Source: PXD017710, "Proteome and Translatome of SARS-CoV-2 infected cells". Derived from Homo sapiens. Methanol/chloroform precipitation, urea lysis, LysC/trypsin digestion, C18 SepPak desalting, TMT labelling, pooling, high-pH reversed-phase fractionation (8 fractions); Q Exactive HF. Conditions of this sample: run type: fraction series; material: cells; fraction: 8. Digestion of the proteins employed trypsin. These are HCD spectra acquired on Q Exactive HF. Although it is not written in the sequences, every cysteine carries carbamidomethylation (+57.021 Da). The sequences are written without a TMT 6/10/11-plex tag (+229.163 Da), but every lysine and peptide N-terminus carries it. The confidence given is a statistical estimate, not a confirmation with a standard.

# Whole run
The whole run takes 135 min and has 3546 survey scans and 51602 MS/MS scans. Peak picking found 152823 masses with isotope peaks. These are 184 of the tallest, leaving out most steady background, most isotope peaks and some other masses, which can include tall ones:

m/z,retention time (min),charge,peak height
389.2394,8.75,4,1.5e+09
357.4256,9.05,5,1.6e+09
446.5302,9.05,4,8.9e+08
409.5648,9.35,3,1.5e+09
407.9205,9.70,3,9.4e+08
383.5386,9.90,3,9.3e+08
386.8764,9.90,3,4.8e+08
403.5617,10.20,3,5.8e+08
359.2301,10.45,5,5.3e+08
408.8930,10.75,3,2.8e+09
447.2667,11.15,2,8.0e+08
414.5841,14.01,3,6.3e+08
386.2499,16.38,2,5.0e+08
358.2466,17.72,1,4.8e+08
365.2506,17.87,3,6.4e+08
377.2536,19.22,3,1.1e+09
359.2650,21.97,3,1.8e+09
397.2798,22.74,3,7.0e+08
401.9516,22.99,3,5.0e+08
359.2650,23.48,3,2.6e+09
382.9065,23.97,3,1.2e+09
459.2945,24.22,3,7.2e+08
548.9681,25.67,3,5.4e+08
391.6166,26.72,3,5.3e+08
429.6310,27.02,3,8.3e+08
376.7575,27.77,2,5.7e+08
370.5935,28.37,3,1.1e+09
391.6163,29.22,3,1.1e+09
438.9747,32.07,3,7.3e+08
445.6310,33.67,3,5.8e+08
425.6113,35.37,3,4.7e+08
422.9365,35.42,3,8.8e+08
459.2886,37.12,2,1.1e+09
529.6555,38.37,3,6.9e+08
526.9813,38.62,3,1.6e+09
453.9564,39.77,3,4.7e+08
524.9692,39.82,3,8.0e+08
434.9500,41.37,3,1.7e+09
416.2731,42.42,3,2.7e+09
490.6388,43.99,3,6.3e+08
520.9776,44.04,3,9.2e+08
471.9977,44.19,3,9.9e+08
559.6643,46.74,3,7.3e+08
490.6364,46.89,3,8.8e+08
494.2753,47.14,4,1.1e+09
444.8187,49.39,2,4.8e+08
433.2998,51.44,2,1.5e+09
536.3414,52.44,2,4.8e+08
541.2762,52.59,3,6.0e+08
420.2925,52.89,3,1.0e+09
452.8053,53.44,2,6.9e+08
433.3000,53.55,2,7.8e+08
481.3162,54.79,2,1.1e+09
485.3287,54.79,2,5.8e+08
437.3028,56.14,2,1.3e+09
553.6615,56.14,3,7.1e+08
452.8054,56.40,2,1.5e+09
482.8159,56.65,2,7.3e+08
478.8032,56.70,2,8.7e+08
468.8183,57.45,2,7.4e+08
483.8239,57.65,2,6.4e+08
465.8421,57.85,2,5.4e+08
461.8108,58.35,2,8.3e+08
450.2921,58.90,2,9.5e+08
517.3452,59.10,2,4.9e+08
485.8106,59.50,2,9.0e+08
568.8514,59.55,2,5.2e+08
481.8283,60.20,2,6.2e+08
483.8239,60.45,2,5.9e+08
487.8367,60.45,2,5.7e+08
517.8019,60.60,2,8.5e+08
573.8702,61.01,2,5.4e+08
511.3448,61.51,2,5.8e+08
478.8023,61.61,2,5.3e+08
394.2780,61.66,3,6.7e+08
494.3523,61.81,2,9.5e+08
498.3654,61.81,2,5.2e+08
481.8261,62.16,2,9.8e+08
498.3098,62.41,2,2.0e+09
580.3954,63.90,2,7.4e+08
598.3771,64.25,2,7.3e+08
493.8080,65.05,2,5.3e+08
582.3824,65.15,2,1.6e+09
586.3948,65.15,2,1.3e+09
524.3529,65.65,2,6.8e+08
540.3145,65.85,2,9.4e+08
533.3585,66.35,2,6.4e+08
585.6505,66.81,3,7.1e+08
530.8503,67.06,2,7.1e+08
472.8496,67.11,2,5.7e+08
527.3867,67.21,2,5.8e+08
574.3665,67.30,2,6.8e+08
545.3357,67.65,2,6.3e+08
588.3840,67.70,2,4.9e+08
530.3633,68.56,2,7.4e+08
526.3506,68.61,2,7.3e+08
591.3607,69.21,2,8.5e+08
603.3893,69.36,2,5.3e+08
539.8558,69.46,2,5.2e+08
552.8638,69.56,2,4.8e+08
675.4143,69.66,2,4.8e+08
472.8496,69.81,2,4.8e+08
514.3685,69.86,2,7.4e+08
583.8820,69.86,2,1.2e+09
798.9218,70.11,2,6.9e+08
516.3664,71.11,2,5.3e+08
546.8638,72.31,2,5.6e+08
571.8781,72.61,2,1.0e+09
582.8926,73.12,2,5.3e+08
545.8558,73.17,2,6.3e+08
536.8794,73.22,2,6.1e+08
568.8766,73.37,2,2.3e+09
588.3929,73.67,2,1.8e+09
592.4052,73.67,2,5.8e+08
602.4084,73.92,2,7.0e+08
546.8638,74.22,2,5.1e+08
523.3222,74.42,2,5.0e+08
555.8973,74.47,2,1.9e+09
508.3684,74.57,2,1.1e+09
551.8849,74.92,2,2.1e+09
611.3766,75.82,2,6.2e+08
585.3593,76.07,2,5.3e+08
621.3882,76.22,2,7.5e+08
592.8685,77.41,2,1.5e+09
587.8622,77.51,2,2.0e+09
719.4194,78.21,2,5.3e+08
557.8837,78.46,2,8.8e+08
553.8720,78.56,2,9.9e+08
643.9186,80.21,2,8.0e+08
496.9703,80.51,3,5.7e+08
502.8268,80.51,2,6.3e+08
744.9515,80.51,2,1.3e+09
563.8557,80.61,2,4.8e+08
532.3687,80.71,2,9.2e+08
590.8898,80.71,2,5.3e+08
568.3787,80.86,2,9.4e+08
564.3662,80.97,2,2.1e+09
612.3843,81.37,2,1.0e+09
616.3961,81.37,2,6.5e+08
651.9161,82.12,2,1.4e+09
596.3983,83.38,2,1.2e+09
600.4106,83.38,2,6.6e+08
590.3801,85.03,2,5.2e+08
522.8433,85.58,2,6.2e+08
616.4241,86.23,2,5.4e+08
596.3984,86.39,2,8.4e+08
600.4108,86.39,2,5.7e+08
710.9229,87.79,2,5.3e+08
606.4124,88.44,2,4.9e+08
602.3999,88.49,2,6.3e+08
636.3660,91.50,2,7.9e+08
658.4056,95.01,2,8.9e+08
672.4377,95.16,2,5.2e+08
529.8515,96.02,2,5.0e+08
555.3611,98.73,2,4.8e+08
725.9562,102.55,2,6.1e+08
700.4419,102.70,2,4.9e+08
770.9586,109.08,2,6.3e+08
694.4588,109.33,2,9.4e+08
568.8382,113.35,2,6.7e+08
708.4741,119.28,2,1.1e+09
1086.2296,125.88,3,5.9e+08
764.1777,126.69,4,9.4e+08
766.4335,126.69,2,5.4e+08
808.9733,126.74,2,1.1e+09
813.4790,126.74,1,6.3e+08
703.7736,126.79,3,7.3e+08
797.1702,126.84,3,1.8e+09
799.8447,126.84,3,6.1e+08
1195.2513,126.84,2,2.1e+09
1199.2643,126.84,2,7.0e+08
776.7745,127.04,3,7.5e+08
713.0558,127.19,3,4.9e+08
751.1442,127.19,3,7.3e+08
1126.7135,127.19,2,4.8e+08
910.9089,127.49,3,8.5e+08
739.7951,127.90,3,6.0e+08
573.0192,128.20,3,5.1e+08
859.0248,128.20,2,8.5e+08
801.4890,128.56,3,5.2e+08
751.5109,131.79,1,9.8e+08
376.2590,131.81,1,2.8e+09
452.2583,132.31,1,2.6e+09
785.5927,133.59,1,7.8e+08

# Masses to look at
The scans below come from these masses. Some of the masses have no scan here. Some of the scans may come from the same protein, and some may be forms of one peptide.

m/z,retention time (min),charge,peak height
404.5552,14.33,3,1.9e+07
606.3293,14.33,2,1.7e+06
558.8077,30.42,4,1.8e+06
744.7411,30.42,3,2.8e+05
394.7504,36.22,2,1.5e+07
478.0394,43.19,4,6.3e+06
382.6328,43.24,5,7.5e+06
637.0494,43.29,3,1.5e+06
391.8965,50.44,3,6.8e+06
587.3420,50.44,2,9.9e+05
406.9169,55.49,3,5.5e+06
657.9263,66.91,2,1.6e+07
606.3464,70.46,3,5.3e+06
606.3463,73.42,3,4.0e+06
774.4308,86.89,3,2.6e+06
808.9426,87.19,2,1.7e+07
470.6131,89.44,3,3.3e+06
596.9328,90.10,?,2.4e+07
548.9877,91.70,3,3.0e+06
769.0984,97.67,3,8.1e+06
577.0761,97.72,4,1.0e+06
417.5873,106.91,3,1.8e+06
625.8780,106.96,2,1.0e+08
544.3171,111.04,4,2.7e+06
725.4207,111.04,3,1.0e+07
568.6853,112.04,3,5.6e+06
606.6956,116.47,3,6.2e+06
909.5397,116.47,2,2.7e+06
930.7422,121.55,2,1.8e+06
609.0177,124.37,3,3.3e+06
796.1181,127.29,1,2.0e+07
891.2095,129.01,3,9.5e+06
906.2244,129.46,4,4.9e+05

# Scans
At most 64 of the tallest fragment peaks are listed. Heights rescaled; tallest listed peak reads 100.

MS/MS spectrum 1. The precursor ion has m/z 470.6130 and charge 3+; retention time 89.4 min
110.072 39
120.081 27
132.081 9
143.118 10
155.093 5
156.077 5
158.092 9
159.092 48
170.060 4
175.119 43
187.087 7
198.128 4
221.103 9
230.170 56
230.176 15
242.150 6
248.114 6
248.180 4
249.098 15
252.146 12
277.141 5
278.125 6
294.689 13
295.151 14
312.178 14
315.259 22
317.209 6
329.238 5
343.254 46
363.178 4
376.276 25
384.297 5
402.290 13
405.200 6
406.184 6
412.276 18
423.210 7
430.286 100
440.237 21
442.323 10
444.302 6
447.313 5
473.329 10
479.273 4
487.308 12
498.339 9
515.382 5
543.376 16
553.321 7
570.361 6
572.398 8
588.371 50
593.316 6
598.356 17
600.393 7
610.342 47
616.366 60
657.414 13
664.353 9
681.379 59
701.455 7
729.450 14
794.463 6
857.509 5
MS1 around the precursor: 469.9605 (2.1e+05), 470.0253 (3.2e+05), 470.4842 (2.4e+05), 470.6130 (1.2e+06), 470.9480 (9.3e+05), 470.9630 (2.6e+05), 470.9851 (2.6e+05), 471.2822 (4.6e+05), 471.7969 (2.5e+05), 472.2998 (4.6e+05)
Putative peptide: LSWLAGLQHR
Reliability: 99%
Peak labels: 175.119 (y1 +R), 312.178 (y2 +H), 440.237 (y3 +Q), 553.321 (y4 +L), 610.342 (y5 +G), 681.379 (y6 +A), 794.463 (y7 +L), 343.254 (b1 +L), 430.286 (b2 +S), 616.366 (b3 +W), 729.450 (b4 +L), 857.509 (b6 +AG), 158.092 (y1-NH3), 295.151 (y2-NH3), 423.210 (y3-NH3), 593.316 (y5-NH3), 664.353 (y6-NH3), 412.276 (b2-H2O), 598.356 (b3-H2O), 315.259 (a1), 402.290 (a2), 588.371 (a3), 701.455 (a4), 242.150 (int. LQ), 110.072 (imm(H)), 159.092 (imm(W)), 230.170 (intact tag)

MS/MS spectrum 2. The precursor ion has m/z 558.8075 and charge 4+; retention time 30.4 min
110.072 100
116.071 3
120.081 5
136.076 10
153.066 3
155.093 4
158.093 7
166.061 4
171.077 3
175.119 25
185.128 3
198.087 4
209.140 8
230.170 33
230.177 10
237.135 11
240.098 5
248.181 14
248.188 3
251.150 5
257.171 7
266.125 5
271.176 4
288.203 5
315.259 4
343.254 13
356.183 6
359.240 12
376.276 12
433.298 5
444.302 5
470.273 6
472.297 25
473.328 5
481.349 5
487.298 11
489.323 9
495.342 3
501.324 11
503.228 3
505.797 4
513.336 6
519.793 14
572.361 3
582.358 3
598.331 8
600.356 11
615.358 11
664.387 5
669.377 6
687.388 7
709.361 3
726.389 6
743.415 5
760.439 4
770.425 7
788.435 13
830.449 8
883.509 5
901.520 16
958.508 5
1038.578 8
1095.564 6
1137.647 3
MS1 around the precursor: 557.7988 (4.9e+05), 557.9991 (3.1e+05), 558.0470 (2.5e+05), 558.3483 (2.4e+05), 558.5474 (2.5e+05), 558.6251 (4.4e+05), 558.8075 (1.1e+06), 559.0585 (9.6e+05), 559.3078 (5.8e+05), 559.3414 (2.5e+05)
Putative peptide: LEQSTLHVHQSQQQALR
Reliability: 99%
Peak labels: 175.119 (y1 +R), 288.203 (y2 +L), 359.240 (y3 +A), 487.298 (y4 +Q), 615.358 (y5 +Q), 743.415 (y6 +Q), 830.449 (y7 +S), 958.508 (y8 +Q), 1095.564 (y9 +H), 343.254 (b1 +L), 472.297 (b2 +E), 600.356 (b3 +Q), 687.388 (b4 +S), 788.435 (b5 +T), 901.520 (b6 +L), 1038.578 (b7 +H), 519.793 (b7²⁺), 1137.647 (b8 +V), 158.093 (y1-NH3), 271.176 (y2-NH3), 470.273 (y4-NH3), 598.331 (y5-NH3), 726.389 (y6-NH3), 669.377 (b4-H2O), 770.425 (b5-H2O), 883.509 (b6-H2O), 315.259 (a1), 444.302 (a2), 572.361 (a3), 760.439 (a5), 185.128 (int. AL), 209.140 (int. HV-CO), 237.135 (int. HV), 251.150 (int. LH), 266.125 (int. HQ), 110.072 (imm(H)), 230.170 (intact tag)

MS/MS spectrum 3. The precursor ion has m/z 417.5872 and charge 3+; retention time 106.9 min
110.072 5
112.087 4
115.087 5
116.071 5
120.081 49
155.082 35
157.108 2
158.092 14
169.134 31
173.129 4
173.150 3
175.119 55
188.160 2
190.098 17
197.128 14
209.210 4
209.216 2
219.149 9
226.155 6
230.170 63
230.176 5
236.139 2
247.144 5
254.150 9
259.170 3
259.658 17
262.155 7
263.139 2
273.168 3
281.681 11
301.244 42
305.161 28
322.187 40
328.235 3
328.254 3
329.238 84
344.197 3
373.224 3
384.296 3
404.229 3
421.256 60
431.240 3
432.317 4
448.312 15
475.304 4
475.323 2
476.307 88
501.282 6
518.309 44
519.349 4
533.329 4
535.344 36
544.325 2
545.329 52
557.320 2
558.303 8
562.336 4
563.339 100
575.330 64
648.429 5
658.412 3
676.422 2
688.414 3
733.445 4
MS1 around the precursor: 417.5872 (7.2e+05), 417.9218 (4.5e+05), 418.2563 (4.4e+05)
Putative peptide: VFSIGPVFR
Reliability: 99%
Peak labels: 175.119 (y1 +R), 322.187 (y2 +F), 421.256 (y3 +V), 518.309 (y4 +P), 259.658 (y4²⁺), 575.330 (y5 +G), 688.414 (y6 +I), 329.238 (b1 +V), 476.307 (b2 +F), 563.339 (b3 +S), 676.422 (b4 +I), 733.445 (b5 +G), 157.108 (y1-H2O), 158.092 (y1-NH3), 305.161 (y2-NH3), 404.229 (y3-NH3), 501.282 (y4-NH3), 558.303 (y5-NH3), 545.329 (b3-H2O), 658.412 (b4-H2O), 301.244 (a1), 448.312 (a2), 535.344 (a3), 648.429 (a4), 155.082 (int. GP), 169.134 (int. PV-CO), 197.128 (int. PV), 219.149 (int. VF-CO), 247.144 (int. VF), 254.150 (int. GPV), 344.197 (int. PVF), 112.087 (imm(R-NH3)), 120.081 (imm(F)), 230.170 (intact tag)

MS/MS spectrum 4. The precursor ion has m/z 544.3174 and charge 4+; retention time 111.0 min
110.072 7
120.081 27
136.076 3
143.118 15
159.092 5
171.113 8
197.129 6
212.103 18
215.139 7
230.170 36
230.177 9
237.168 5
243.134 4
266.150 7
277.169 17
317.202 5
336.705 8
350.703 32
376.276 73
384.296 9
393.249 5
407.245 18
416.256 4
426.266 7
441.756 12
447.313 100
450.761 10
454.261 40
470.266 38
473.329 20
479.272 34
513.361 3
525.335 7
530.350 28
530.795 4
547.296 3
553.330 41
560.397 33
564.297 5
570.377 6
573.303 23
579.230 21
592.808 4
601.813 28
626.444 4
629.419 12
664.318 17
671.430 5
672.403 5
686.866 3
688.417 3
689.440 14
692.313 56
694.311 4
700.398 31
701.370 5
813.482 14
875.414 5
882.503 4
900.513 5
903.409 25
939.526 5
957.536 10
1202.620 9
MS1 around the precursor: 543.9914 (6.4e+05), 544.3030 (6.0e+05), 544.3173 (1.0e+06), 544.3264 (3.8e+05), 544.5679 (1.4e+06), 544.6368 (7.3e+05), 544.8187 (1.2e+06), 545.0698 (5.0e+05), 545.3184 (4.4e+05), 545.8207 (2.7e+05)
Putative peptide: SHVFLSGMGGLGLEIAK
Reliability: 99%
Peak labels: 376.276 (y1 +K), 447.313 (y2 +A), 560.397 (y3 +I), 689.440 (y4 +E), 317.202 (b1 +S), 454.261 (b2 +H), 553.330 (b3 +V), 277.169 (b3²⁺), 700.398 (b4 +F), 350.703 (b4²⁺), 813.482 (b5 +L), 407.245 (b5²⁺), 900.513 (b6 +S), 450.761 (b6²⁺), 957.536 (b7 +G), 479.272 (b7²⁺), 573.303 (b9²⁺ +MG), 1202.620 (b10 +G), 601.813 (b10²⁺), 686.866 (b12²⁺ +LG), 671.430 (y4-H2O), 393.249 (y5-NH3²⁺), 882.503 (b6-H2O), 441.756 (b6-H2O²⁺), 939.526 (b7-H2O), 470.266 (b7-H2O²⁺), 564.297 (b9-H2O²⁺), 592.808 (b10-H2O²⁺), 426.266 (a2), 525.335 (a3), 672.403 (a4), 143.118 (int. GL-CO), 171.113 (int. GL), 215.139 (int. LE-CO), 243.134 (int. LE), 110.072 (imm(H)), 120.081 (imm(F)), 230.170 (intact tag)

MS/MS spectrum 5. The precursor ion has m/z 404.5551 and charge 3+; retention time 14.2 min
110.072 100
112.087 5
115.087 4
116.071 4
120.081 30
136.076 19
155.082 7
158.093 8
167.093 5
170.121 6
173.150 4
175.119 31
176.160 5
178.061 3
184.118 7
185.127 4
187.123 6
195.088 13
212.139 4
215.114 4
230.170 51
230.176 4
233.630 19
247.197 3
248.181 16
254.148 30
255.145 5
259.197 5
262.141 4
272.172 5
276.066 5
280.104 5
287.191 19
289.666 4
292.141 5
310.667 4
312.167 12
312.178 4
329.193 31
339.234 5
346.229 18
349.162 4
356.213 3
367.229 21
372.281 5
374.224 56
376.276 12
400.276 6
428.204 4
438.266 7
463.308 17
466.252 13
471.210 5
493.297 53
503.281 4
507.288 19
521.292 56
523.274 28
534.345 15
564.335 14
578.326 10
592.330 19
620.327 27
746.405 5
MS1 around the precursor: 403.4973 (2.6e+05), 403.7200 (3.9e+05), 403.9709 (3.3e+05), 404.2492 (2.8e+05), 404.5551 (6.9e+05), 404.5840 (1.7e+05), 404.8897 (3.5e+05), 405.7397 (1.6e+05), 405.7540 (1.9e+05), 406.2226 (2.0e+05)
Putative peptide: GSFAPGHGPR
Reliability: 99%
Peak labels: 175.119 (y1 +R), 272.172 (y2 +P), 329.193 (y3 +G), 466.252 (y4 +H), 233.630 (y4²⁺), 523.274 (y5 +G), 262.141 (y5²⁺), 620.327 (y6 +P), 310.667 (y6²⁺), 287.191 (b1 +G), 374.224 (b2 +S), 521.292 (b3 +F), 592.330 (b4 +A), 746.405 (b6 +PG), 158.093 (y1-NH3), 255.145 (y2-NH3), 312.167 (y3-NH3), 356.213 (b2-H2O), 503.281 (b3-H2O), 259.197 (a1), 346.229 (a2), 493.297 (a3), 564.335 (a4), 155.082 (int. PG), 167.093 (int. GH-CO), 195.088 (int. GH), 292.141 (int. PGH), 349.162 (int. PGHG), 110.072 (imm(H)), 112.087 (imm(R-NH3)), 120.081 (imm(F)), 230.170 (intact tag)

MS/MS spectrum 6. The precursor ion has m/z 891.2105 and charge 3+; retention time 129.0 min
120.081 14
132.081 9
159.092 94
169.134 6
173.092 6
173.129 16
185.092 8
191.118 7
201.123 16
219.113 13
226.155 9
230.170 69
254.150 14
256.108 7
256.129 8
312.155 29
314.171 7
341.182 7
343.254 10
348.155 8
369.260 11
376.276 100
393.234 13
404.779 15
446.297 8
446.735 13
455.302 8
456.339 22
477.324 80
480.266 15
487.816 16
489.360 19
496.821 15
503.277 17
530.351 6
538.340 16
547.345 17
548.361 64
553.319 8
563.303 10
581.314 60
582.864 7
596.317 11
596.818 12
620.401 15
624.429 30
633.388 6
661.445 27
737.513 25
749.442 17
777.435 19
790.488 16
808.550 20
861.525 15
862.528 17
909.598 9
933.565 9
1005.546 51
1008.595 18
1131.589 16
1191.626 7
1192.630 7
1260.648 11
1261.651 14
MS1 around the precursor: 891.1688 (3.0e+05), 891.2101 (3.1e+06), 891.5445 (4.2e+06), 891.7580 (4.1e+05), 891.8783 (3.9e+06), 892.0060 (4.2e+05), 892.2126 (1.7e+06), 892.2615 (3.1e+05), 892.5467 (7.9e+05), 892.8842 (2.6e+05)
Putative peptide: IIPAIATTTATVSGLVALEMIK
Reliability: 99%
Peak labels: 376.276 (y1 +K), 489.360 (y2 +I), 620.401 (y3 +M), 749.442 (y4 +E), 862.528 (y5 +L), 933.565 (y6 +A), 343.254 (b1 +I), 456.339 (b2 +I), 624.429 (b4 +PA), 737.513 (b5 +I), 808.550 (b6 +A), 909.598 (b7 +T), 314.171 (int. ALE), 230.170 (intact tag)
Probably co-isolated: YSTPVDIWSIGTIFAELATK (3+, m/z 890.84): 477.324 (y2), 480.266 (b2), 548.361 (y3), 581.314 (b3), 661.445 (y4), 777.435 (b5), 790.488 (y5), 861.525 (y6), 1005.546 (b7), 1008.595 (y7), 1191.626 (b8)

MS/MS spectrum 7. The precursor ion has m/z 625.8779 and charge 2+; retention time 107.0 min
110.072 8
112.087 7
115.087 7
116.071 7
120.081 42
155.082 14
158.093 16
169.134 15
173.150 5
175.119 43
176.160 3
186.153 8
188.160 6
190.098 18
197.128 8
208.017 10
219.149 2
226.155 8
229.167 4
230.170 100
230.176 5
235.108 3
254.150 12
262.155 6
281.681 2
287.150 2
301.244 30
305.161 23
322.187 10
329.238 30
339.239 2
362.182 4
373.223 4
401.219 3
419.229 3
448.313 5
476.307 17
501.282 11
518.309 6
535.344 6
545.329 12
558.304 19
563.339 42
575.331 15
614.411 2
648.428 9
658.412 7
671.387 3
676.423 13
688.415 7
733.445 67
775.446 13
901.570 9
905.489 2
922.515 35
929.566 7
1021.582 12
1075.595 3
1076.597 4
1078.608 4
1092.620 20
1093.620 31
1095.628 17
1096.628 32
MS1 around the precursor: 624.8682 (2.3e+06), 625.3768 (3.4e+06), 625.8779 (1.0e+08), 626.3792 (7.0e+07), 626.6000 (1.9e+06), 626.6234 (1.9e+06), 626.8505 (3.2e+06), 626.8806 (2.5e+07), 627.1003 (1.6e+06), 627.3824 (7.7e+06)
The same neutral mass as scan 3, in a different charge state and at about the same time. The peaks in common include that scan's b3, b4, b5, y1, y2, y4, y5 and y6.
Putative peptide: VFSIGPVFR
Reliability: 99%
Peak labels: 175.119 (y1 +R), 322.187 (y2 +F), 518.309 (y4 +PV), 575.331 (y5 +G), 688.415 (y6 +I), 775.446 (y7 +S), 922.515 (y8 +F), 329.238 (b1 +V), 476.307 (b2 +F), 563.339 (b3 +S), 676.423 (b4 +I), 733.445 (b5 +G), 929.566 (b7 +PV), 158.093 (y1-NH3), 305.161 (y2-NH3), 501.282 (y4-NH3), 558.304 (y5-NH3), 671.387 (y6-NH3), 905.489 (y8-NH3), 545.329 (b3-H2O), 658.412 (b4-H2O), 301.244 (a1), 448.313 (a2), 535.344 (a3), 648.428 (a4), 901.570 (a7), 155.082 (int. GP), 169.134 (int. PV-CO), 197.128 (int. PV), 235.108 (int. FS), 254.150 (int. GPV), 401.219 (int. GPVF), 112.087 (imm(R-NH3)), 120.081 (imm(F)), 230.170 (intact tag)

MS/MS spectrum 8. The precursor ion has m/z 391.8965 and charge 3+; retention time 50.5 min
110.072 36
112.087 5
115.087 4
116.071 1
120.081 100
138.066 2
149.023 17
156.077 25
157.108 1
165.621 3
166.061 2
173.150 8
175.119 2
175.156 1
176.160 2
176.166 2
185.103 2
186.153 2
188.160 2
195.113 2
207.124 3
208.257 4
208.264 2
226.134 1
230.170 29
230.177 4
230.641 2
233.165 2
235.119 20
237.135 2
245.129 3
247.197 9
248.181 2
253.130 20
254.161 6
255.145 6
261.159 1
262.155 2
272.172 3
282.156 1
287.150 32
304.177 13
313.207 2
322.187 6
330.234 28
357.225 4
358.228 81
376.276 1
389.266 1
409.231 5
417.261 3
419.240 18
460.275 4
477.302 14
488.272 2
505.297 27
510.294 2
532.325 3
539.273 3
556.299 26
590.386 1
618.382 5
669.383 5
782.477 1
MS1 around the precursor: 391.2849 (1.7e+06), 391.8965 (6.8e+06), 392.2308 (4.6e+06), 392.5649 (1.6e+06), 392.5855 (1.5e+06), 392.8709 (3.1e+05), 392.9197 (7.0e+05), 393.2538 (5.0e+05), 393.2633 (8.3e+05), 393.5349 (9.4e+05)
Putative peptide: QFLFRPH
Reliability: 99%
Peak labels: 156.077 (y1 +H), 253.130 (y2 +P), 409.231 (y3 +R), 556.299 (y4 +F), 669.383 (y5 +L), 358.228 (b1 +Q), 505.297 (b2 +F), 618.382 (b3 +L), 138.066 (y1-H2O), 235.119 (y2-H2O), 539.273 (y4-NH3), 488.272 (b2-NH3), 330.234 (a1), 477.302 (a2), 590.386 (a3), 233.165 (int. FL-CO), 254.161 (int. RP), 261.159 (int. FL), 304.177 (int. FR), 417.261 (int. LFR), 110.072 (imm(H)), 112.087 (imm(R-NH3)), 120.081 (imm(F)), 230.170 (intact tag)

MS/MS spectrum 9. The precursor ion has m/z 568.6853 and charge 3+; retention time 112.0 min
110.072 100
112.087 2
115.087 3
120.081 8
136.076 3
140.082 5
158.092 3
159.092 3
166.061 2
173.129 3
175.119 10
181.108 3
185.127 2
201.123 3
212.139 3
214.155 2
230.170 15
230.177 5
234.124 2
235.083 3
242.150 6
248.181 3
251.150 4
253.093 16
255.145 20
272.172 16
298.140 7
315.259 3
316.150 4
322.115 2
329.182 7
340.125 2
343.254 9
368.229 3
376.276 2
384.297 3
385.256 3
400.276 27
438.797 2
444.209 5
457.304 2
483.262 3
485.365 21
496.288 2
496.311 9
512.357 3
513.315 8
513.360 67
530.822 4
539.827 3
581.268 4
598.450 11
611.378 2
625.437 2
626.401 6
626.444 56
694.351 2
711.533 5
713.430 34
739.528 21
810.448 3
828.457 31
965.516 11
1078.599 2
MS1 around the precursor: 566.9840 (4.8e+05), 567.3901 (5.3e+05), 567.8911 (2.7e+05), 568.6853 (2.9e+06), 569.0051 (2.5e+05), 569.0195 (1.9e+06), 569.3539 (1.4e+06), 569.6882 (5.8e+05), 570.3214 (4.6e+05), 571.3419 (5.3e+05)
Putative peptide: LGLLLHDSIQIPR
Reliability: 99%
Peak labels: 175.119 (y1 +R), 272.172 (y2 +P), 385.256 (y3 +I), 513.315 (y4 +Q), 626.401 (y5 +I), 713.430 (y6 +S), 828.457 (y7 +D), 965.516 (y8 +H), 483.262 (y8²⁺), 1078.599 (y9 +L), 343.254 (b1 +L), 400.276 (b2 +G), 513.360 (b3 +L), 626.444 (b4 +L), 739.528 (b5 +L), 438.797 (b6²⁺ +H), 496.311 (b7²⁺ +D), 539.827 (b8²⁺ +S), 158.092 (y1-NH3), 255.145 (y2-NH3), 368.229 (y3-NH3), 496.288 (y4-NH3), 810.448 (y7-H2O), 530.822 (b8-H2O²⁺), 315.259 (a1), 485.365 (a3), 598.450 (a4), 711.533 (a5), 173.129 (int. SI-CO), 201.123 (int. SI), 214.155 (int. IQ-CO), 242.150 (int. IQ), 251.150 (int. LH), 253.093 (int. HD), 298.140 (int. DSI-H2O), 316.150 (int. DSI), 322.115 (int. HDS-H2O), 329.182 (int. SIQ), 340.125 (int. HDS), 444.209 (int. DSIQ), 110.072 (imm(H)), 112.087 (imm(R-NH3)), 230.170 (intact tag)

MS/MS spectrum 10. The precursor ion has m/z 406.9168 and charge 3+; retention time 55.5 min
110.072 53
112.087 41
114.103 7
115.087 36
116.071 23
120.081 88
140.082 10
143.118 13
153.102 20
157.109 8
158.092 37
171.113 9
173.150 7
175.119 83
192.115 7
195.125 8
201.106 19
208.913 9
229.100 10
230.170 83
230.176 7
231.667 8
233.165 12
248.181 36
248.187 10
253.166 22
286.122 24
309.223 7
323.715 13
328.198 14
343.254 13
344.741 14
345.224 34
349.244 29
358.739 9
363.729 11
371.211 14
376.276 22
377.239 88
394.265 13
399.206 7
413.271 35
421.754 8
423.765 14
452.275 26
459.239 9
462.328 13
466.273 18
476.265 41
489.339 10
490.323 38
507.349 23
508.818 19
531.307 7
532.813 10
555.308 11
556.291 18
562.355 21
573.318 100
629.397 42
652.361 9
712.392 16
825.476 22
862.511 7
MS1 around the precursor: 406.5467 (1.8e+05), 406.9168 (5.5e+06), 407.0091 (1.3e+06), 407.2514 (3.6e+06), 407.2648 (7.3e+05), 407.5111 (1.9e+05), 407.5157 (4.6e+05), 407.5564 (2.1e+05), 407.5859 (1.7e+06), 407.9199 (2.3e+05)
Putative peptide: FIRPMGLR
Reliability: 99%
Peak labels: 175.119 (y1 +R), 345.224 (y3 +GL), 476.265 (y4 +M), 573.318 (y5 +P), 421.754 (y7²⁺ +IR), 377.239 (b1 +F), 490.323 (b2 +I), 323.715 (b3²⁺ +R), 466.273 (b6²⁺ +PMG), 157.109 (y1-H2O), 158.092 (y1-NH3), 328.198 (y3-NH3), 459.239 (y4-NH3), 556.291 (y5-NH3), 712.392 (y6-NH3), 825.476 (y7-NH3), 629.397 (b3-NH3), 363.729 (b4-NH3²⁺), 349.244 (a1), 462.328 (a2), 143.118 (int. GL-CO), 171.113 (int. GL), 201.106 (int. PM-CO), 229.100 (int. PM), 286.122 (int. PMG), 399.206 (int. PMGL), 112.087 (imm(R-NH3)), 120.081 (imm(F)), 230.170 (intact tag)

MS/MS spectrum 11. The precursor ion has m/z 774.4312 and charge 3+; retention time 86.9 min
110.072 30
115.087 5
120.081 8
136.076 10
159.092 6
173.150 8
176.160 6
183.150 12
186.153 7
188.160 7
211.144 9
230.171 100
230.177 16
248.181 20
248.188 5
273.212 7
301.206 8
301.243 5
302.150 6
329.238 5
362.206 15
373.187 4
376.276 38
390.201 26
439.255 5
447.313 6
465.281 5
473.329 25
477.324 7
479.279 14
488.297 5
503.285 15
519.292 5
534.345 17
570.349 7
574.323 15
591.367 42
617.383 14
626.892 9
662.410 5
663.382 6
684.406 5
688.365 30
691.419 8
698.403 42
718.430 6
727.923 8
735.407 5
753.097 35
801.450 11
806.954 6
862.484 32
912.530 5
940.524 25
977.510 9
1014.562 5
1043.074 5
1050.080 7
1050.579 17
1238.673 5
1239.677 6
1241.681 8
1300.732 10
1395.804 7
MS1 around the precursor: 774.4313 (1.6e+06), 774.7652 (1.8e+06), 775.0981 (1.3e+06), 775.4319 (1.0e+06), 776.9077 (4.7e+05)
Putative peptide: CLANLRPLLDSGTM(+15.99)GTK
Reliability: 99%
Peak labels: 376.276 (y1 +K), 477.324 (y2 +T), 534.345 (y3 +G), 390.201 (b1 +C), 503.285 (b2 +L), 574.323 (b3 +A), 688.365 (b4 +N), 801.450 (b5 +L), 479.279 (b6²⁺ +R), 1395.804 (b10), 698.403 (b10²⁺), 617.383 (y4-CH4SO), 718.430 (y5-CH4SO), 862.484 (y7-CH4SO), 977.510 (y8-CH4SO), 1300.732 (y11-CH4SO), 940.524 (b6-NH3), 519.292 (b7-NH3²⁺), 362.206 (a1), 753.097 (p-CH4SO³⁺), 439.255 (int. PLLD), 230.171 (intact tag)

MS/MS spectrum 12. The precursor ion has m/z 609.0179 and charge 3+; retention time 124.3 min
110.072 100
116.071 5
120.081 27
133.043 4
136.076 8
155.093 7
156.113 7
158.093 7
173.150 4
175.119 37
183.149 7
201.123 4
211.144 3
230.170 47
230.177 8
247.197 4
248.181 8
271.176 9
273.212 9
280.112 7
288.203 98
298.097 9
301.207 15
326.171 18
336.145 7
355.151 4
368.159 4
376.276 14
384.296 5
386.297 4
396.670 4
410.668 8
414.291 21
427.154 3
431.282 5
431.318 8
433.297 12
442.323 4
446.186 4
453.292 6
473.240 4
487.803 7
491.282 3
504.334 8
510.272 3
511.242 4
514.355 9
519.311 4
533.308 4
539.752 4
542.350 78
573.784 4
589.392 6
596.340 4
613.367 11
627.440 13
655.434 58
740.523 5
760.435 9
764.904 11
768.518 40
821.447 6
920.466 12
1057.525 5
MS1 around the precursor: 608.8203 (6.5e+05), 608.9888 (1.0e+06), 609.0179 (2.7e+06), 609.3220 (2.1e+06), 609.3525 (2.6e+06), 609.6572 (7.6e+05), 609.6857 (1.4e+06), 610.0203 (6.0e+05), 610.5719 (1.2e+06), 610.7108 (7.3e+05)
Putative peptide: ALQLLHCFPLDIR
Reliability: 99%
Peak labels: 175.119 (y1 +R), 288.203 (y2 +I), 613.367 (y5 +PLD), 760.435 (y6 +F), 920.466 (y7 +C), 1057.525 (y8 +H), 301.207 (b1 +A), 414.291 (b2 +L), 542.350 (b3 +Q), 655.434 (b4 +L), 768.518 (b5 +L), 453.292 (b6²⁺ +H), 533.308 (b7²⁺ +C), 158.093 (y1-NH3), 271.176 (y2-NH3), 596.340 (y5-NH3), 273.212 (a1), 386.297 (a2), 514.355 (a3), 627.440 (a4), 740.523 (a5), 183.149 (int. PL-CO), 211.144 (int. PL), 298.097 (int. HC), 326.171 (int. PLD), 473.240 (int. FPLD), 110.072 (imm(H)), 120.081 (imm(F)), 133.043 (imm(C(cam))), 230.170 (intact tag)

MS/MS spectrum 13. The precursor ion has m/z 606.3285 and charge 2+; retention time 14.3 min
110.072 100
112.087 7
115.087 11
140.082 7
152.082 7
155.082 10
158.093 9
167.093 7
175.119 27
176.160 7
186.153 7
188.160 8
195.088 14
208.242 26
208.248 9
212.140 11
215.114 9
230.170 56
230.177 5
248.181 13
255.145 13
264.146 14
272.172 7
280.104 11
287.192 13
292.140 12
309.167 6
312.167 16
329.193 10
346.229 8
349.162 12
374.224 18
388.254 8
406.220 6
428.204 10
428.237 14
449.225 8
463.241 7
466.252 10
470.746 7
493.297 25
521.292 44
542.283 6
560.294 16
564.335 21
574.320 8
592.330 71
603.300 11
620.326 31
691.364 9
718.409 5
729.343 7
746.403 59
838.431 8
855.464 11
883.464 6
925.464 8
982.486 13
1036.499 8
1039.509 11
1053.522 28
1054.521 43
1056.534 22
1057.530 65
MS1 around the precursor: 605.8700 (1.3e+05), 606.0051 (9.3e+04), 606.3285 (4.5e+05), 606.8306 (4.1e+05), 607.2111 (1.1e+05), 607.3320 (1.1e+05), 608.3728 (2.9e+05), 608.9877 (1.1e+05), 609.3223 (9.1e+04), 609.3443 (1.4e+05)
Same neutral mass as scan 5, in a different charge state and at about the same time. Shared peaks include that scan's b3, b4, b6, y1, y2, y3, y4 and y6.
Putative peptide: GSFAPGHGPR
Reliability: 99%
Peak labels: 175.119 (y1 +R), 272.172 (y2 +P), 329.193 (y3 +G), 466.252 (y4 +H), 620.326 (y6 +PG), 691.364 (y7 +A), 838.431 (y8 +F), 925.464 (y9 +S), 287.192 (b1 +G), 374.224 (b2 +S), 521.292 (b3 +F), 592.330 (b4 +A), 746.403 (b6 +PG), 883.464 (b7 +H), 470.746 (b8²⁺ +G), 158.093 (y1-NH3), 255.145 (y2-NH3), 312.167 (y3-NH3), 449.225 (y4-NH3), 603.300 (y6-NH3), 574.320 (b4-H2O), 346.229 (a2), 493.297 (a3), 564.335 (a4), 718.409 (a6), 855.464 (a7), 155.082 (int. PG), 167.093 (int. GH-CO), 195.088 (int. GH), 292.140 (int. PGH), 349.162 (int. PGHG), 110.072 (imm(H)), 112.087 (imm(R-NH3)), 230.170 (intact tag)

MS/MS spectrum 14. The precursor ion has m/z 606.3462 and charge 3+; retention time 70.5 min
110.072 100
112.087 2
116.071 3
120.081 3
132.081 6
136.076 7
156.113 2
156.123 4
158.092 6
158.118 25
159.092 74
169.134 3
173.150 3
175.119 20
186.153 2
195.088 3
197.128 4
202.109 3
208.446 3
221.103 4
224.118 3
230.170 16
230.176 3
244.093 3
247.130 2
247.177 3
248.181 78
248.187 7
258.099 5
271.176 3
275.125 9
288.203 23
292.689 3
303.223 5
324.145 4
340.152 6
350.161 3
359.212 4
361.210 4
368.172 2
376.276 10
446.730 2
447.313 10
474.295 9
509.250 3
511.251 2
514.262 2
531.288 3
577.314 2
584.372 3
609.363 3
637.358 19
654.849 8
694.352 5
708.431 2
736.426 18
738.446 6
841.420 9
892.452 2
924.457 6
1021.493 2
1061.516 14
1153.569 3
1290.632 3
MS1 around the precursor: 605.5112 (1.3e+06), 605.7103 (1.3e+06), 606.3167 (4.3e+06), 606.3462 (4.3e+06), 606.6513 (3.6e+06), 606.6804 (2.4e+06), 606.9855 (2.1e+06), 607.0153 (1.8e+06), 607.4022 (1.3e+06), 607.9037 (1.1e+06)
Putative peptide: MLYVPVM(+15.99)PGHAK
Reliability: 99%
Peak labels: 376.276 (y1 +K), 447.313 (y2 +A), 584.372 (y3 +H), 292.689 (y3²⁺), 738.446 (y5 +PG), 361.210 (b1 +M), 474.295 (b2 +L), 637.358 (b3 +Y), 736.426 (b4 +V), 609.363 (a3), 708.431 (a4), 110.072 (imm(H)), 136.076 (imm(Y)), 230.170 (intact tag)

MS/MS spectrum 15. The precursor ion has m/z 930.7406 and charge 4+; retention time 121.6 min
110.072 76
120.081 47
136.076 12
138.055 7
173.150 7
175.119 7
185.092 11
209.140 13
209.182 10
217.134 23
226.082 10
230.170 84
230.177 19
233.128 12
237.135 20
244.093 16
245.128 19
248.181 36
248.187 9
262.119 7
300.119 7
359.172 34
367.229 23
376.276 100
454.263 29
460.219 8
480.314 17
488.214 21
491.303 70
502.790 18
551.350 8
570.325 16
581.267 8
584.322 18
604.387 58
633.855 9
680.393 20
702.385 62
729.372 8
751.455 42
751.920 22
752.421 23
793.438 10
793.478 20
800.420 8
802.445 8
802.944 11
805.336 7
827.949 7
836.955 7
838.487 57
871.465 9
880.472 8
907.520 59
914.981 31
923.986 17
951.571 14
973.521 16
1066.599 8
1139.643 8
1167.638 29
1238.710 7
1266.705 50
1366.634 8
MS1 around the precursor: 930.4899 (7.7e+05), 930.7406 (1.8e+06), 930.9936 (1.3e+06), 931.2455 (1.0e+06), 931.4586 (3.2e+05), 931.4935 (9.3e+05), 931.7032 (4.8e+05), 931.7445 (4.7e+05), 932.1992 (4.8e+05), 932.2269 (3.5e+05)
Putative peptide: HIAELNPYVHVTSSSVPFNETTDLSFLDK via the M+1 peak
Reliability: 95%
Peak labels: 376.276 (y1 +K), 491.303 (y2 +D), 604.387 (y3 +L), 751.455 (y4 +F), 838.487 (y5 +S), 951.571 (y6 +L), 1066.599 (y7 +D), 367.229 (b1 +H), 480.314 (b2 +I), 551.350 (b3 +A), 680.393 (b4 +E), 793.478 (b5 +L), 907.520 (b6 +N), 454.263 (b6²⁺), 502.790 (b7²⁺ +P), 1167.638 (b8 +Y), 584.322 (b8²⁺), 1266.705 (b9 +V), 633.855 (b9²⁺), 702.385 (b10²⁺ +H), 751.920 (b11²⁺ +V), 802.445 (b12²⁺ +T), 793.438 (b12-H2O²⁺), 836.955 (b13-H2O²⁺), 880.472 (b14-H2O²⁺), 923.986 (b15-H2O²⁺), 973.521 (b16-H2O²⁺), 1139.643 (a8), 1238.710 (a9), 209.140 (int. VH-CO), 217.134 (int. PF-CO), 226.082 (int. NE-H2O), 237.135 (int. VH), 244.093 (int. NE), 245.128 (int. PF), 262.119 (int. FN), 359.172 (int. PFN), 488.214 (int. PFNE), 110.072 (imm(H)), 120.081 (imm(F)), 136.076 (imm(Y)), 230.170 (intact tag), 752.421 (b11²⁺ iso1), 802.944 (b12²⁺ iso1)

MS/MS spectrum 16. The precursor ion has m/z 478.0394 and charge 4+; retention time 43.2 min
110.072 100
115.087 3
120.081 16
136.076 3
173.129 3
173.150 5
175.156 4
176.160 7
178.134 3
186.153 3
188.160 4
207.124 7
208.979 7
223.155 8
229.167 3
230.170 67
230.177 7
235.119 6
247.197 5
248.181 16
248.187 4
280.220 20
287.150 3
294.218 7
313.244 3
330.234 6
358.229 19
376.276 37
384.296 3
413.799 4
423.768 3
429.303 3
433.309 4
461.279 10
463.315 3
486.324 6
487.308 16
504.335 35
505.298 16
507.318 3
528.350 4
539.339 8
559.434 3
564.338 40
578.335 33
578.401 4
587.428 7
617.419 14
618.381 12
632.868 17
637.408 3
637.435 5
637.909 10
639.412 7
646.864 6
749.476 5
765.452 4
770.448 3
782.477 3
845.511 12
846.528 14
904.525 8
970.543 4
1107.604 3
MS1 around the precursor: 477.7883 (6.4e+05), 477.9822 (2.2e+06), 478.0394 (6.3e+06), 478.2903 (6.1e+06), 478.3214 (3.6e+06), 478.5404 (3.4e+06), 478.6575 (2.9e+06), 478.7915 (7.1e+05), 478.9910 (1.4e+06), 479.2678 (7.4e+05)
Compared with scan 8, the neutral mass is about 735.46 Da heavier. Shared peaks include that scan's b1, b2 and b3.
Putative peptide: QFLFRPHHIQK
Reliability: 99%
Peak labels: 376.276 (y1 +K), 504.335 (y2 +Q), 617.419 (y3 +I), 358.229 (b1 +Q), 505.298 (b2 +F), 618.381 (b3 +L), 765.452 (b4 +F), 461.279 (b5²⁺ +R), 578.335 (b7²⁺ +PH), 646.864 (b8²⁺ +H), 486.324 (y2-H2O), 487.308 (y2-NH3), 564.338 (y7-NH3²⁺), 904.525 (b5-NH3), 330.234 (a1), 207.124 (int. PH-CO), 235.119 (int. PH), 110.072 (imm(H)), 120.081 (imm(F)), 230.170 (intact tag)

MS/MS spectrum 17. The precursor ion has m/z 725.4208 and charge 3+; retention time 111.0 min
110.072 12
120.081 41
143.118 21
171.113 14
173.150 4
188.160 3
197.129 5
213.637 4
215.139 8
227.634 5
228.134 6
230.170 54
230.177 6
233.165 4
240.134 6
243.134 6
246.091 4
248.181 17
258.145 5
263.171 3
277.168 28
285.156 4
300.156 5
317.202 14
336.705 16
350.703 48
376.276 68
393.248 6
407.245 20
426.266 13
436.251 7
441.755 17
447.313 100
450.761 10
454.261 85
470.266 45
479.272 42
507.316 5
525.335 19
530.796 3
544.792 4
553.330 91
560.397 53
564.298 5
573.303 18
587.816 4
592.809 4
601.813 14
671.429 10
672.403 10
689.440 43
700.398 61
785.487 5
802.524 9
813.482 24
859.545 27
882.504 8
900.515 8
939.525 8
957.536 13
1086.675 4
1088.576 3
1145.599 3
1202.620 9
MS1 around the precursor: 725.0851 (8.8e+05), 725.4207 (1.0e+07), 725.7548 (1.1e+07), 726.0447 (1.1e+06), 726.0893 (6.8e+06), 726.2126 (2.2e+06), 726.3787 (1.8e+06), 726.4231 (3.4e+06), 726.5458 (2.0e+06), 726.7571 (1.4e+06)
Same neutral mass as scan 4, in a different charge state and at about the same time. The peaks in common include that scan's b7²⁺, b9²⁺, b10, b10²⁺, y1, y2, y3 and y4.
Putative peptide: SHVFLSGMGGLGLEIAK
Reliability: 99%
Peak labels: 376.276 (y1 +K), 447.313 (y2 +A), 560.397 (y3 +I), 689.440 (y4 +E), 802.524 (y5 +L), 859.545 (y6 +G), 1086.675 (y9 +GGL), 317.202 (b1 +S), 454.261 (b2 +H), 227.634 (b2²⁺), 553.330 (b3 +V), 277.168 (b3²⁺), 700.398 (b4 +F), 350.703 (b4²⁺), 813.482 (b5 +L), 407.245 (b5²⁺), 900.515 (b6 +S), 450.761 (b6²⁺), 957.536 (b7 +G), 479.272 (b7²⁺), 1088.576 (b8 +M), 544.792 (b8²⁺), 1145.599 (b9 +G), 573.303 (b9²⁺), 1202.620 (b10 +G), 601.813 (b10²⁺), 671.429 (y4-H2O), 393.248 (y5-NH3²⁺), 436.251 (b2-H2O), 882.504 (b6-H2O), 441.755 (b6-H2O²⁺), 939.525 (b7-H2O), 470.266 (b7-H2O²⁺), 564.298 (b9-H2O²⁺), 592.809 (b10-H2O²⁺), 426.266 (a2), 525.335 (a3), 672.403 (a4), 785.487 (a5), 143.118 (int. GL-CO), 171.113 (int. GL), 215.139 (int. LE-CO), 228.134 (int. GGL), 240.134 (int. LSG-H2O), 243.134 (int. LE), 246.091 (int. GMG), 258.145 (int. LSG), 285.156 (int. GGLG), 300.156 (int. GLE), 110.072 (imm(H)), 120.081 (imm(F)), 230.170 (intact tag)

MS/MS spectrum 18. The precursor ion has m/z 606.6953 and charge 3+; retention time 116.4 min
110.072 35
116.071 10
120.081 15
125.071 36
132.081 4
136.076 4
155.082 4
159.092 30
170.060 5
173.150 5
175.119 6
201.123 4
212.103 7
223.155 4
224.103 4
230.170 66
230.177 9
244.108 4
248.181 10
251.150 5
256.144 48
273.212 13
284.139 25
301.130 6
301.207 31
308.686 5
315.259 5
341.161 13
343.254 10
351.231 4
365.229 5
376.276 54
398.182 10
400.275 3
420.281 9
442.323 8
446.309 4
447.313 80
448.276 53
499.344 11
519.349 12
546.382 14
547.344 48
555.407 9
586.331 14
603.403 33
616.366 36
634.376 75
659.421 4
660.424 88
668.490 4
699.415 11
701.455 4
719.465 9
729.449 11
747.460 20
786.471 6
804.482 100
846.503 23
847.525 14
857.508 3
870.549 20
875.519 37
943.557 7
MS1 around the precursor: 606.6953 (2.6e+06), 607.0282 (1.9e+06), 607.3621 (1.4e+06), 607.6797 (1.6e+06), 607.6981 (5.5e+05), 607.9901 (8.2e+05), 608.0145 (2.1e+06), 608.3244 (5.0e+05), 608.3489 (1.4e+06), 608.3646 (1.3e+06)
Putative peptide: AFVSLGAPWGGVAK
Reliability: 99%
Peak labels: 376.276 (y1 +K), 447.313 (y2 +A), 546.382 (y3 +V), 603.403 (y4 +G), 660.424 (y5 +G), 846.503 (y6 +W), 943.557 (y7 +P), 301.207 (b1 +A), 448.276 (b2 +F), 547.344 (b3 +V), 634.376 (b4 +S), 747.460 (b5 +L), 804.482 (b6 +G), 875.519 (b7 +A), 616.366 (b4-H2O), 729.449 (b5-H2O), 786.471 (b6-H2O), 857.508 (b7-H2O), 273.212 (a1), 420.281 (a2), 519.349 (a3), 719.465 (a5), 847.525 (a7), 201.123 (int. SL), 244.108 (int. WG), 256.144 (int. PW-CO), 284.139 (int. PW), 301.130 (int. WGG), 341.161 (int. PWG), 398.182 (int. PWGG), 120.081 (imm(F)), 159.092 (imm(W)), 230.170 (intact tag)

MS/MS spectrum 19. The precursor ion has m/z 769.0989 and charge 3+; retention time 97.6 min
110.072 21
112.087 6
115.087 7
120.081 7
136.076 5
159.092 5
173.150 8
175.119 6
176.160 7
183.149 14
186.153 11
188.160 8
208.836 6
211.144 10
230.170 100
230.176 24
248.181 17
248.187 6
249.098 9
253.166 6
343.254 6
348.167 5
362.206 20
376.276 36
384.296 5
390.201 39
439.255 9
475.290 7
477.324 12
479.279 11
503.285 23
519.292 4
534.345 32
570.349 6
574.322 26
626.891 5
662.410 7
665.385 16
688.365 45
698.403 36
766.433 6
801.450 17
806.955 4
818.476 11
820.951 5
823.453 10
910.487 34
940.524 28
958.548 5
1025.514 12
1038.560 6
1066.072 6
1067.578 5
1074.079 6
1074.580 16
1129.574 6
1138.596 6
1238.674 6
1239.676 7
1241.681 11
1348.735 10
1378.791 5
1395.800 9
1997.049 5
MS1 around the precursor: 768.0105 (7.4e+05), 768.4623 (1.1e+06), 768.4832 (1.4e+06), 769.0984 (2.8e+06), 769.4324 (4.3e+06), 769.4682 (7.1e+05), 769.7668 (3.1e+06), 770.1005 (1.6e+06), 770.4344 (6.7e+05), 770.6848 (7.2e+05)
Relative to scan 11, this peptide measures about 16.00 Da lighter. The peaks in common include scan 11's b4, b5, b6²⁺, b10, b10²⁺, y1, y2 and y3.
Putative peptide: CLANLRPLLDSGTMGTK
Reliability: 99%
Peak labels: 376.276 (y1 +K), 477.324 (y2 +T), 534.345 (y3 +G), 665.385 (y4 +M), 766.433 (y5 +T), 823.453 (y6 +G), 910.487 (y7 +S), 1025.514 (y8 +D), 1138.596 (y9 +L), 1348.735 (y11 +PL), 958.548 (y16²⁺), 390.201 (b1 +C), 503.285 (b2 +L), 574.322 (b3 +A), 688.365 (b4 +N), 801.450 (b5 +L), 479.279 (b6²⁺ +R), 1395.800 (b10), 698.403 (b10²⁺), 820.951 (b13²⁺ +SGT), 940.524 (b6-NH3), 519.292 (b7-NH3²⁺), 362.206 (a1), 475.290 (a2), 183.149 (int. PL-CO), 211.144 (int. PL), 439.255 (int. PLLD), 112.087 (imm(R-NH3)), 230.170 (intact tag)

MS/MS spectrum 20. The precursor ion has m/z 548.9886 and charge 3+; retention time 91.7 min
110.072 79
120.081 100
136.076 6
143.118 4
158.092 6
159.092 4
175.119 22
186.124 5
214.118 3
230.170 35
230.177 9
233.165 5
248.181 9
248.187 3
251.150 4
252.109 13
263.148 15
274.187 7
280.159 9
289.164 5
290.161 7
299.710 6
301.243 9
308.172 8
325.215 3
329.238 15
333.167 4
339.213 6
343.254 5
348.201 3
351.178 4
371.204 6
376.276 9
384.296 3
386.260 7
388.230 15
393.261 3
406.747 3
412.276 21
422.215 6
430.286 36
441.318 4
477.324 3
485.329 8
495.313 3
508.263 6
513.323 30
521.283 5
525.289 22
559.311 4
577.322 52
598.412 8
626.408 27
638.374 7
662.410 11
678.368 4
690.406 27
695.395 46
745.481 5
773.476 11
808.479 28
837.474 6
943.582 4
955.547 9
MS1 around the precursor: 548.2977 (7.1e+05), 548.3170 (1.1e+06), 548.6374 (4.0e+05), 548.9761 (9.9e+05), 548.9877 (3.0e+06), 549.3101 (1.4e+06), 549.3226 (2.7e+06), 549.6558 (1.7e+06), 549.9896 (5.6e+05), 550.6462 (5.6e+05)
Putative peptide: VTM(+15.99)LFLGLHNVR
Reliability: 99%
Peak labels: 175.119 (y1 +R), 274.187 (y2 +V), 388.230 (y3 +N), 525.289 (y4 +H), 263.148 (y4²⁺), 638.374 (y5 +L), 695.395 (y6 +G), 348.201 (y6²⁺), 808.479 (y7 +L), 955.547 (y8 +F), 329.238 (b1 +V), 430.286 (b2 +T), 577.322 (b3 +M(+15.99)), 690.406 (b4 +L), 837.474 (b5 +F), 158.092 (y1-NH3), 371.204 (y3-NH3), 508.263 (y4-NH3), 678.368 (y6-NH3), 412.276 (b2-H2O), 513.323 (b3-CH4SO), 559.311 (b3-H2O), 626.408 (b4-CH4SO), 773.476 (b5-CH4SO), 943.582 (b7-CH4SO), 301.243 (a1), 662.410 (a4), 186.124 (int. NV-CO), 214.118 (int. NV), 251.150 (int. LH), 252.109 (int. HN), 308.172 (int. GLH), 351.178 (int. HNV), 422.215 (int. GLHN), 521.283 (int. M(+15.99)LFL), 110.072 (imm(H)), 120.081 (imm(F)), 230.170 (intact tag)

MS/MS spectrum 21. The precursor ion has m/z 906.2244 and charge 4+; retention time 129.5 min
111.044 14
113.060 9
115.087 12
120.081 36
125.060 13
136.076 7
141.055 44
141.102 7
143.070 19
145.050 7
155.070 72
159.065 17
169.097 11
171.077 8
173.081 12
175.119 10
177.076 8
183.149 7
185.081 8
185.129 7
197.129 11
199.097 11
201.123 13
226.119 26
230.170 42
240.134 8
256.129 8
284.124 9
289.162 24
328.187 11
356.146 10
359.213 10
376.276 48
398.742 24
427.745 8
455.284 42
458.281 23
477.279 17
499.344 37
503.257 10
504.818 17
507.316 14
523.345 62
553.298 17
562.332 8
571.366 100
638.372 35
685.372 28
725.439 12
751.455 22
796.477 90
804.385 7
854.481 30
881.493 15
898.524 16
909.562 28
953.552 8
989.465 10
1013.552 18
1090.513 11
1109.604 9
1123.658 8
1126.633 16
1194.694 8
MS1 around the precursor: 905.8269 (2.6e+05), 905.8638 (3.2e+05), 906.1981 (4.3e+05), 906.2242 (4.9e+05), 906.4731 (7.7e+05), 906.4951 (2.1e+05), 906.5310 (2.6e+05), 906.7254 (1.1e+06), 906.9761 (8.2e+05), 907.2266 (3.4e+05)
Putative peptide: IGVPEEVSSVVCFLLSPAASFITGQSVDVDGGR
Reliability: 90%
Peak labels: 175.119 (y1 +R), 289.162 (y3 +GG), 503.257 (y5 +VD), 804.385 (y8 +SVD), 989.465 (y10 +GQ), 1090.513 (y11 +T), 499.344 (b3 +IGV), 725.439 (b5 +PE), 854.481 (b6 +E), 953.552 (b7 +V), 1109.604 (b9-H2O), 120.081 (imm(F)), 230.170 (intact tag)

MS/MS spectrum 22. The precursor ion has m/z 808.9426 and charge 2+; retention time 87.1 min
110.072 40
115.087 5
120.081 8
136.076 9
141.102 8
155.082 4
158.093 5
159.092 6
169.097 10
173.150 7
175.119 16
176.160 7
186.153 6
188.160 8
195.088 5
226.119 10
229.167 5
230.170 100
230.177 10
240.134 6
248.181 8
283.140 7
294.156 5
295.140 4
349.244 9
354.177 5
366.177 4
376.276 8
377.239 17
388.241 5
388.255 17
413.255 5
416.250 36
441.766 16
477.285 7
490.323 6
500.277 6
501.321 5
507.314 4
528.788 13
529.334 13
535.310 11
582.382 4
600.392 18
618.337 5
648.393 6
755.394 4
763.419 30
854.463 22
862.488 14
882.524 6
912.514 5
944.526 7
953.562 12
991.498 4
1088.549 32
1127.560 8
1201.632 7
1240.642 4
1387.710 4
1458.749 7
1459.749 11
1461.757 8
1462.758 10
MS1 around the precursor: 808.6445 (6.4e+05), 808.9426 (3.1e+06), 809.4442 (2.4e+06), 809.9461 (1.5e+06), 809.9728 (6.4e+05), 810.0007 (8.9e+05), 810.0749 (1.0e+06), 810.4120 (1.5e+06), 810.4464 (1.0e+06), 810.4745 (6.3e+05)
Putative peptide: FISADVHGIWSR
Reliability: 99%
Peak labels: 175.119 (y1 +R), 618.337 (y5), 755.394 (y6 +H), 854.463 (y7 +V), 1127.560 (y10 +SAD), 1240.642 (y11 +I), 377.239 (b1 +F), 490.323 (b2 +I), 648.393 (b4 +SA), 763.419 (b5 +D), 862.488 (b6 +V), 500.277 (b7²⁺ +H), 528.788 (b8²⁺ +G), 158.093 (y1-NH3), 349.244 (a1), 294.156 (int. VHG), 110.072 (imm(H)), 120.081 (imm(F)), 159.092 (imm(W)), 230.170 (intact tag)

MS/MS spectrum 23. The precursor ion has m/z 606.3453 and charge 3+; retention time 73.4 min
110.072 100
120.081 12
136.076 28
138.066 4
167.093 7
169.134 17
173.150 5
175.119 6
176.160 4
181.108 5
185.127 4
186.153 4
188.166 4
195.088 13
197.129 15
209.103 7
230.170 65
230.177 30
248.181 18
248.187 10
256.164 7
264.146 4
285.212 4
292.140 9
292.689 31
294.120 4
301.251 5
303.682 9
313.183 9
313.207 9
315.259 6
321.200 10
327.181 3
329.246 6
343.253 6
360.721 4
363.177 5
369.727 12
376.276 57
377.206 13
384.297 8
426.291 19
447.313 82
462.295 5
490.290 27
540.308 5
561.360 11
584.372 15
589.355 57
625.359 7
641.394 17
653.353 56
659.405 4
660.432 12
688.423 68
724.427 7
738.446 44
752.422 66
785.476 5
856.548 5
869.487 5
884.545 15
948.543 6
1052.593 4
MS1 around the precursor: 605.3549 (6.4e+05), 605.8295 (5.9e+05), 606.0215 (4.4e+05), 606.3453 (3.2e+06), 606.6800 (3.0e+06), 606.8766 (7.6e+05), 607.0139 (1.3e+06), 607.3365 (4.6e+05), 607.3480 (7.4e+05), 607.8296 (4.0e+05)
The same precursor as scan 14, but 3 min later. A modification may sit on another residue here, which would move the fragments between the two sites. Shared peaks include that scan's y1, y2, y3, y3²⁺ and y5.
Putative peptide: M(+15.99)LYVPVMPGHAK
Reliability: 99%
Peak labels: 376.276 (y1 +K), 447.313 (y2 +A), 584.372 (y3 +H), 292.689 (y3²⁺), 641.394 (y4 +G), 321.200 (y4²⁺), 738.446 (y5 +P), 369.727 (y5²⁺), 869.487 (y6 +M), 377.206 (b1 +M(+15.99)), 490.290 (b2 +L), 653.353 (b3 +Y), 752.422 (b4 +V), 948.543 (b6 +PV), 426.291 (b2-CH4SO), 589.355 (b3-CH4SO), 688.423 (b4-CH4SO), 785.476 (b5-CH4SO), 884.545 (b6-CH4SO), 462.295 (a2), 625.359 (a3), 724.427 (a4), 167.093 (int. GH-CO), 169.134 (int. VP-CO), 181.108 (int. HA-CO), 195.088 (int. GH), 197.129 (int. VP), 209.103 (int. HA), 292.140 (int. PGH), 363.177 (int. PGHA), 110.072 (imm(H)), 136.076 (imm(Y)), 230.170 (intact tag)

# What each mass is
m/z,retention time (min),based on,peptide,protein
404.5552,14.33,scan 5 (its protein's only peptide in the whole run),GSFAPGHGPR,TMEM160 (rests on one peptide)
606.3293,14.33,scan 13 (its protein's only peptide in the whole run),GSFAPGHGPR,TMEM160 (rests on one peptide)
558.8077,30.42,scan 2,LEQSTLHVHQSQQQALR,GHDC
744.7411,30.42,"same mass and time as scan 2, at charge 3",LEQSTLHVHQSQQQALR,GHDC
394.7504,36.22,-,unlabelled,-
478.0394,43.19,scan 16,QFLFRPHHIQK,UBA6
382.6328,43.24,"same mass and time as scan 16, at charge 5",QFLFRPHHIQK,UBA6
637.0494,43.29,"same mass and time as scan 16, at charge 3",QFLFRPHHIQK,UBA6
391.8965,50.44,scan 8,QFLFRPH,UBA6
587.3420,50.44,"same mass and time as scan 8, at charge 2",QFLFRPH,UBA6
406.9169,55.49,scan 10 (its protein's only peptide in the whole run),FIRPMGLR,NSA2 (rests on one peptide)
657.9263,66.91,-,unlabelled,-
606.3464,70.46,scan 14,MLYVPVM(+15.99)PGHAK,UBA6
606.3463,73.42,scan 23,M(+15.99)LYVPVMPGHAK,UBA6
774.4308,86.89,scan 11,CLANLRPLLDSGTM(+15.99)GTK,UBA6
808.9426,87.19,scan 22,FISADVHGIWSR,UBA6
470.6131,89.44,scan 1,LSWLAGLQHR,GHDC
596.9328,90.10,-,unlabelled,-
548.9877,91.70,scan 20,VTM(+15.99)LFLGLHNVR,DARS1
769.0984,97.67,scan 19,CLANLRPLLDSGTMGTK,UBA6
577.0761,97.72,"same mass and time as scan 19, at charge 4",CLANLRPLLDSGTMGTK,UBA6
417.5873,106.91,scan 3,VFSIGPVFR,DARS1
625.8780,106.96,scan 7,VFSIGPVFR,DARS1
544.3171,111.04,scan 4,SHVFLSGMGGLGLEIAK,UBA6
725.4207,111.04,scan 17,SHVFLSGMGGLGLEIAK,UBA6
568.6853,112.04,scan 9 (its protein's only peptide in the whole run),LGLLLHDSIQIPR,DMD (rests on one peptide)
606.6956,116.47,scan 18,AFVSLGAPWGGVAK,PLA2G15
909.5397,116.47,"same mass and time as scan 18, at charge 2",AFVSLGAPWGGVAK,PLA2G15
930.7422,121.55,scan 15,HIAELNPYVHVTSSSVPFNETTDLSFLDK via the M+1 peak,UBA6
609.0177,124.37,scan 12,ALQLLHCFPLDIR,UBA6
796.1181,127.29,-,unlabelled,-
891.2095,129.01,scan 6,IIPAIATTTATVSGLVALEMIK,UBA6
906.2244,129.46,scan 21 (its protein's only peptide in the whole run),IGVPEEVSSVVCFLLSPAASFITGQSVDVDGGR,PECR (rests on one peptide)

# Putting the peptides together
- Scans 1 and 2: 2 peptides of GH3 domain-containing protein (GHDC, Q8N2G8). These scans cover residues 29-38 and 55-71 of its 530 residues.
- Scans 3, 7 and 20: 2 peptides of Aspartate--tRNA ligase, cytoplasmic (DARS1, P14868). These scans cover residues 265-273 and 476-487 of its 501 residues.
- Scans 4, 6, 8, 11, 12, 14, 15, 16, 17, 19, 22 and 23: 9 peptides of Ubiquitin-like modifier-activating enzyme 6 (UBA6, A0AVT1). These scans cover residues 62-78, 125-153, 183-194, 509-519, 581-597, 715-727, 890-911 and 992-1003 of its 1052 residues.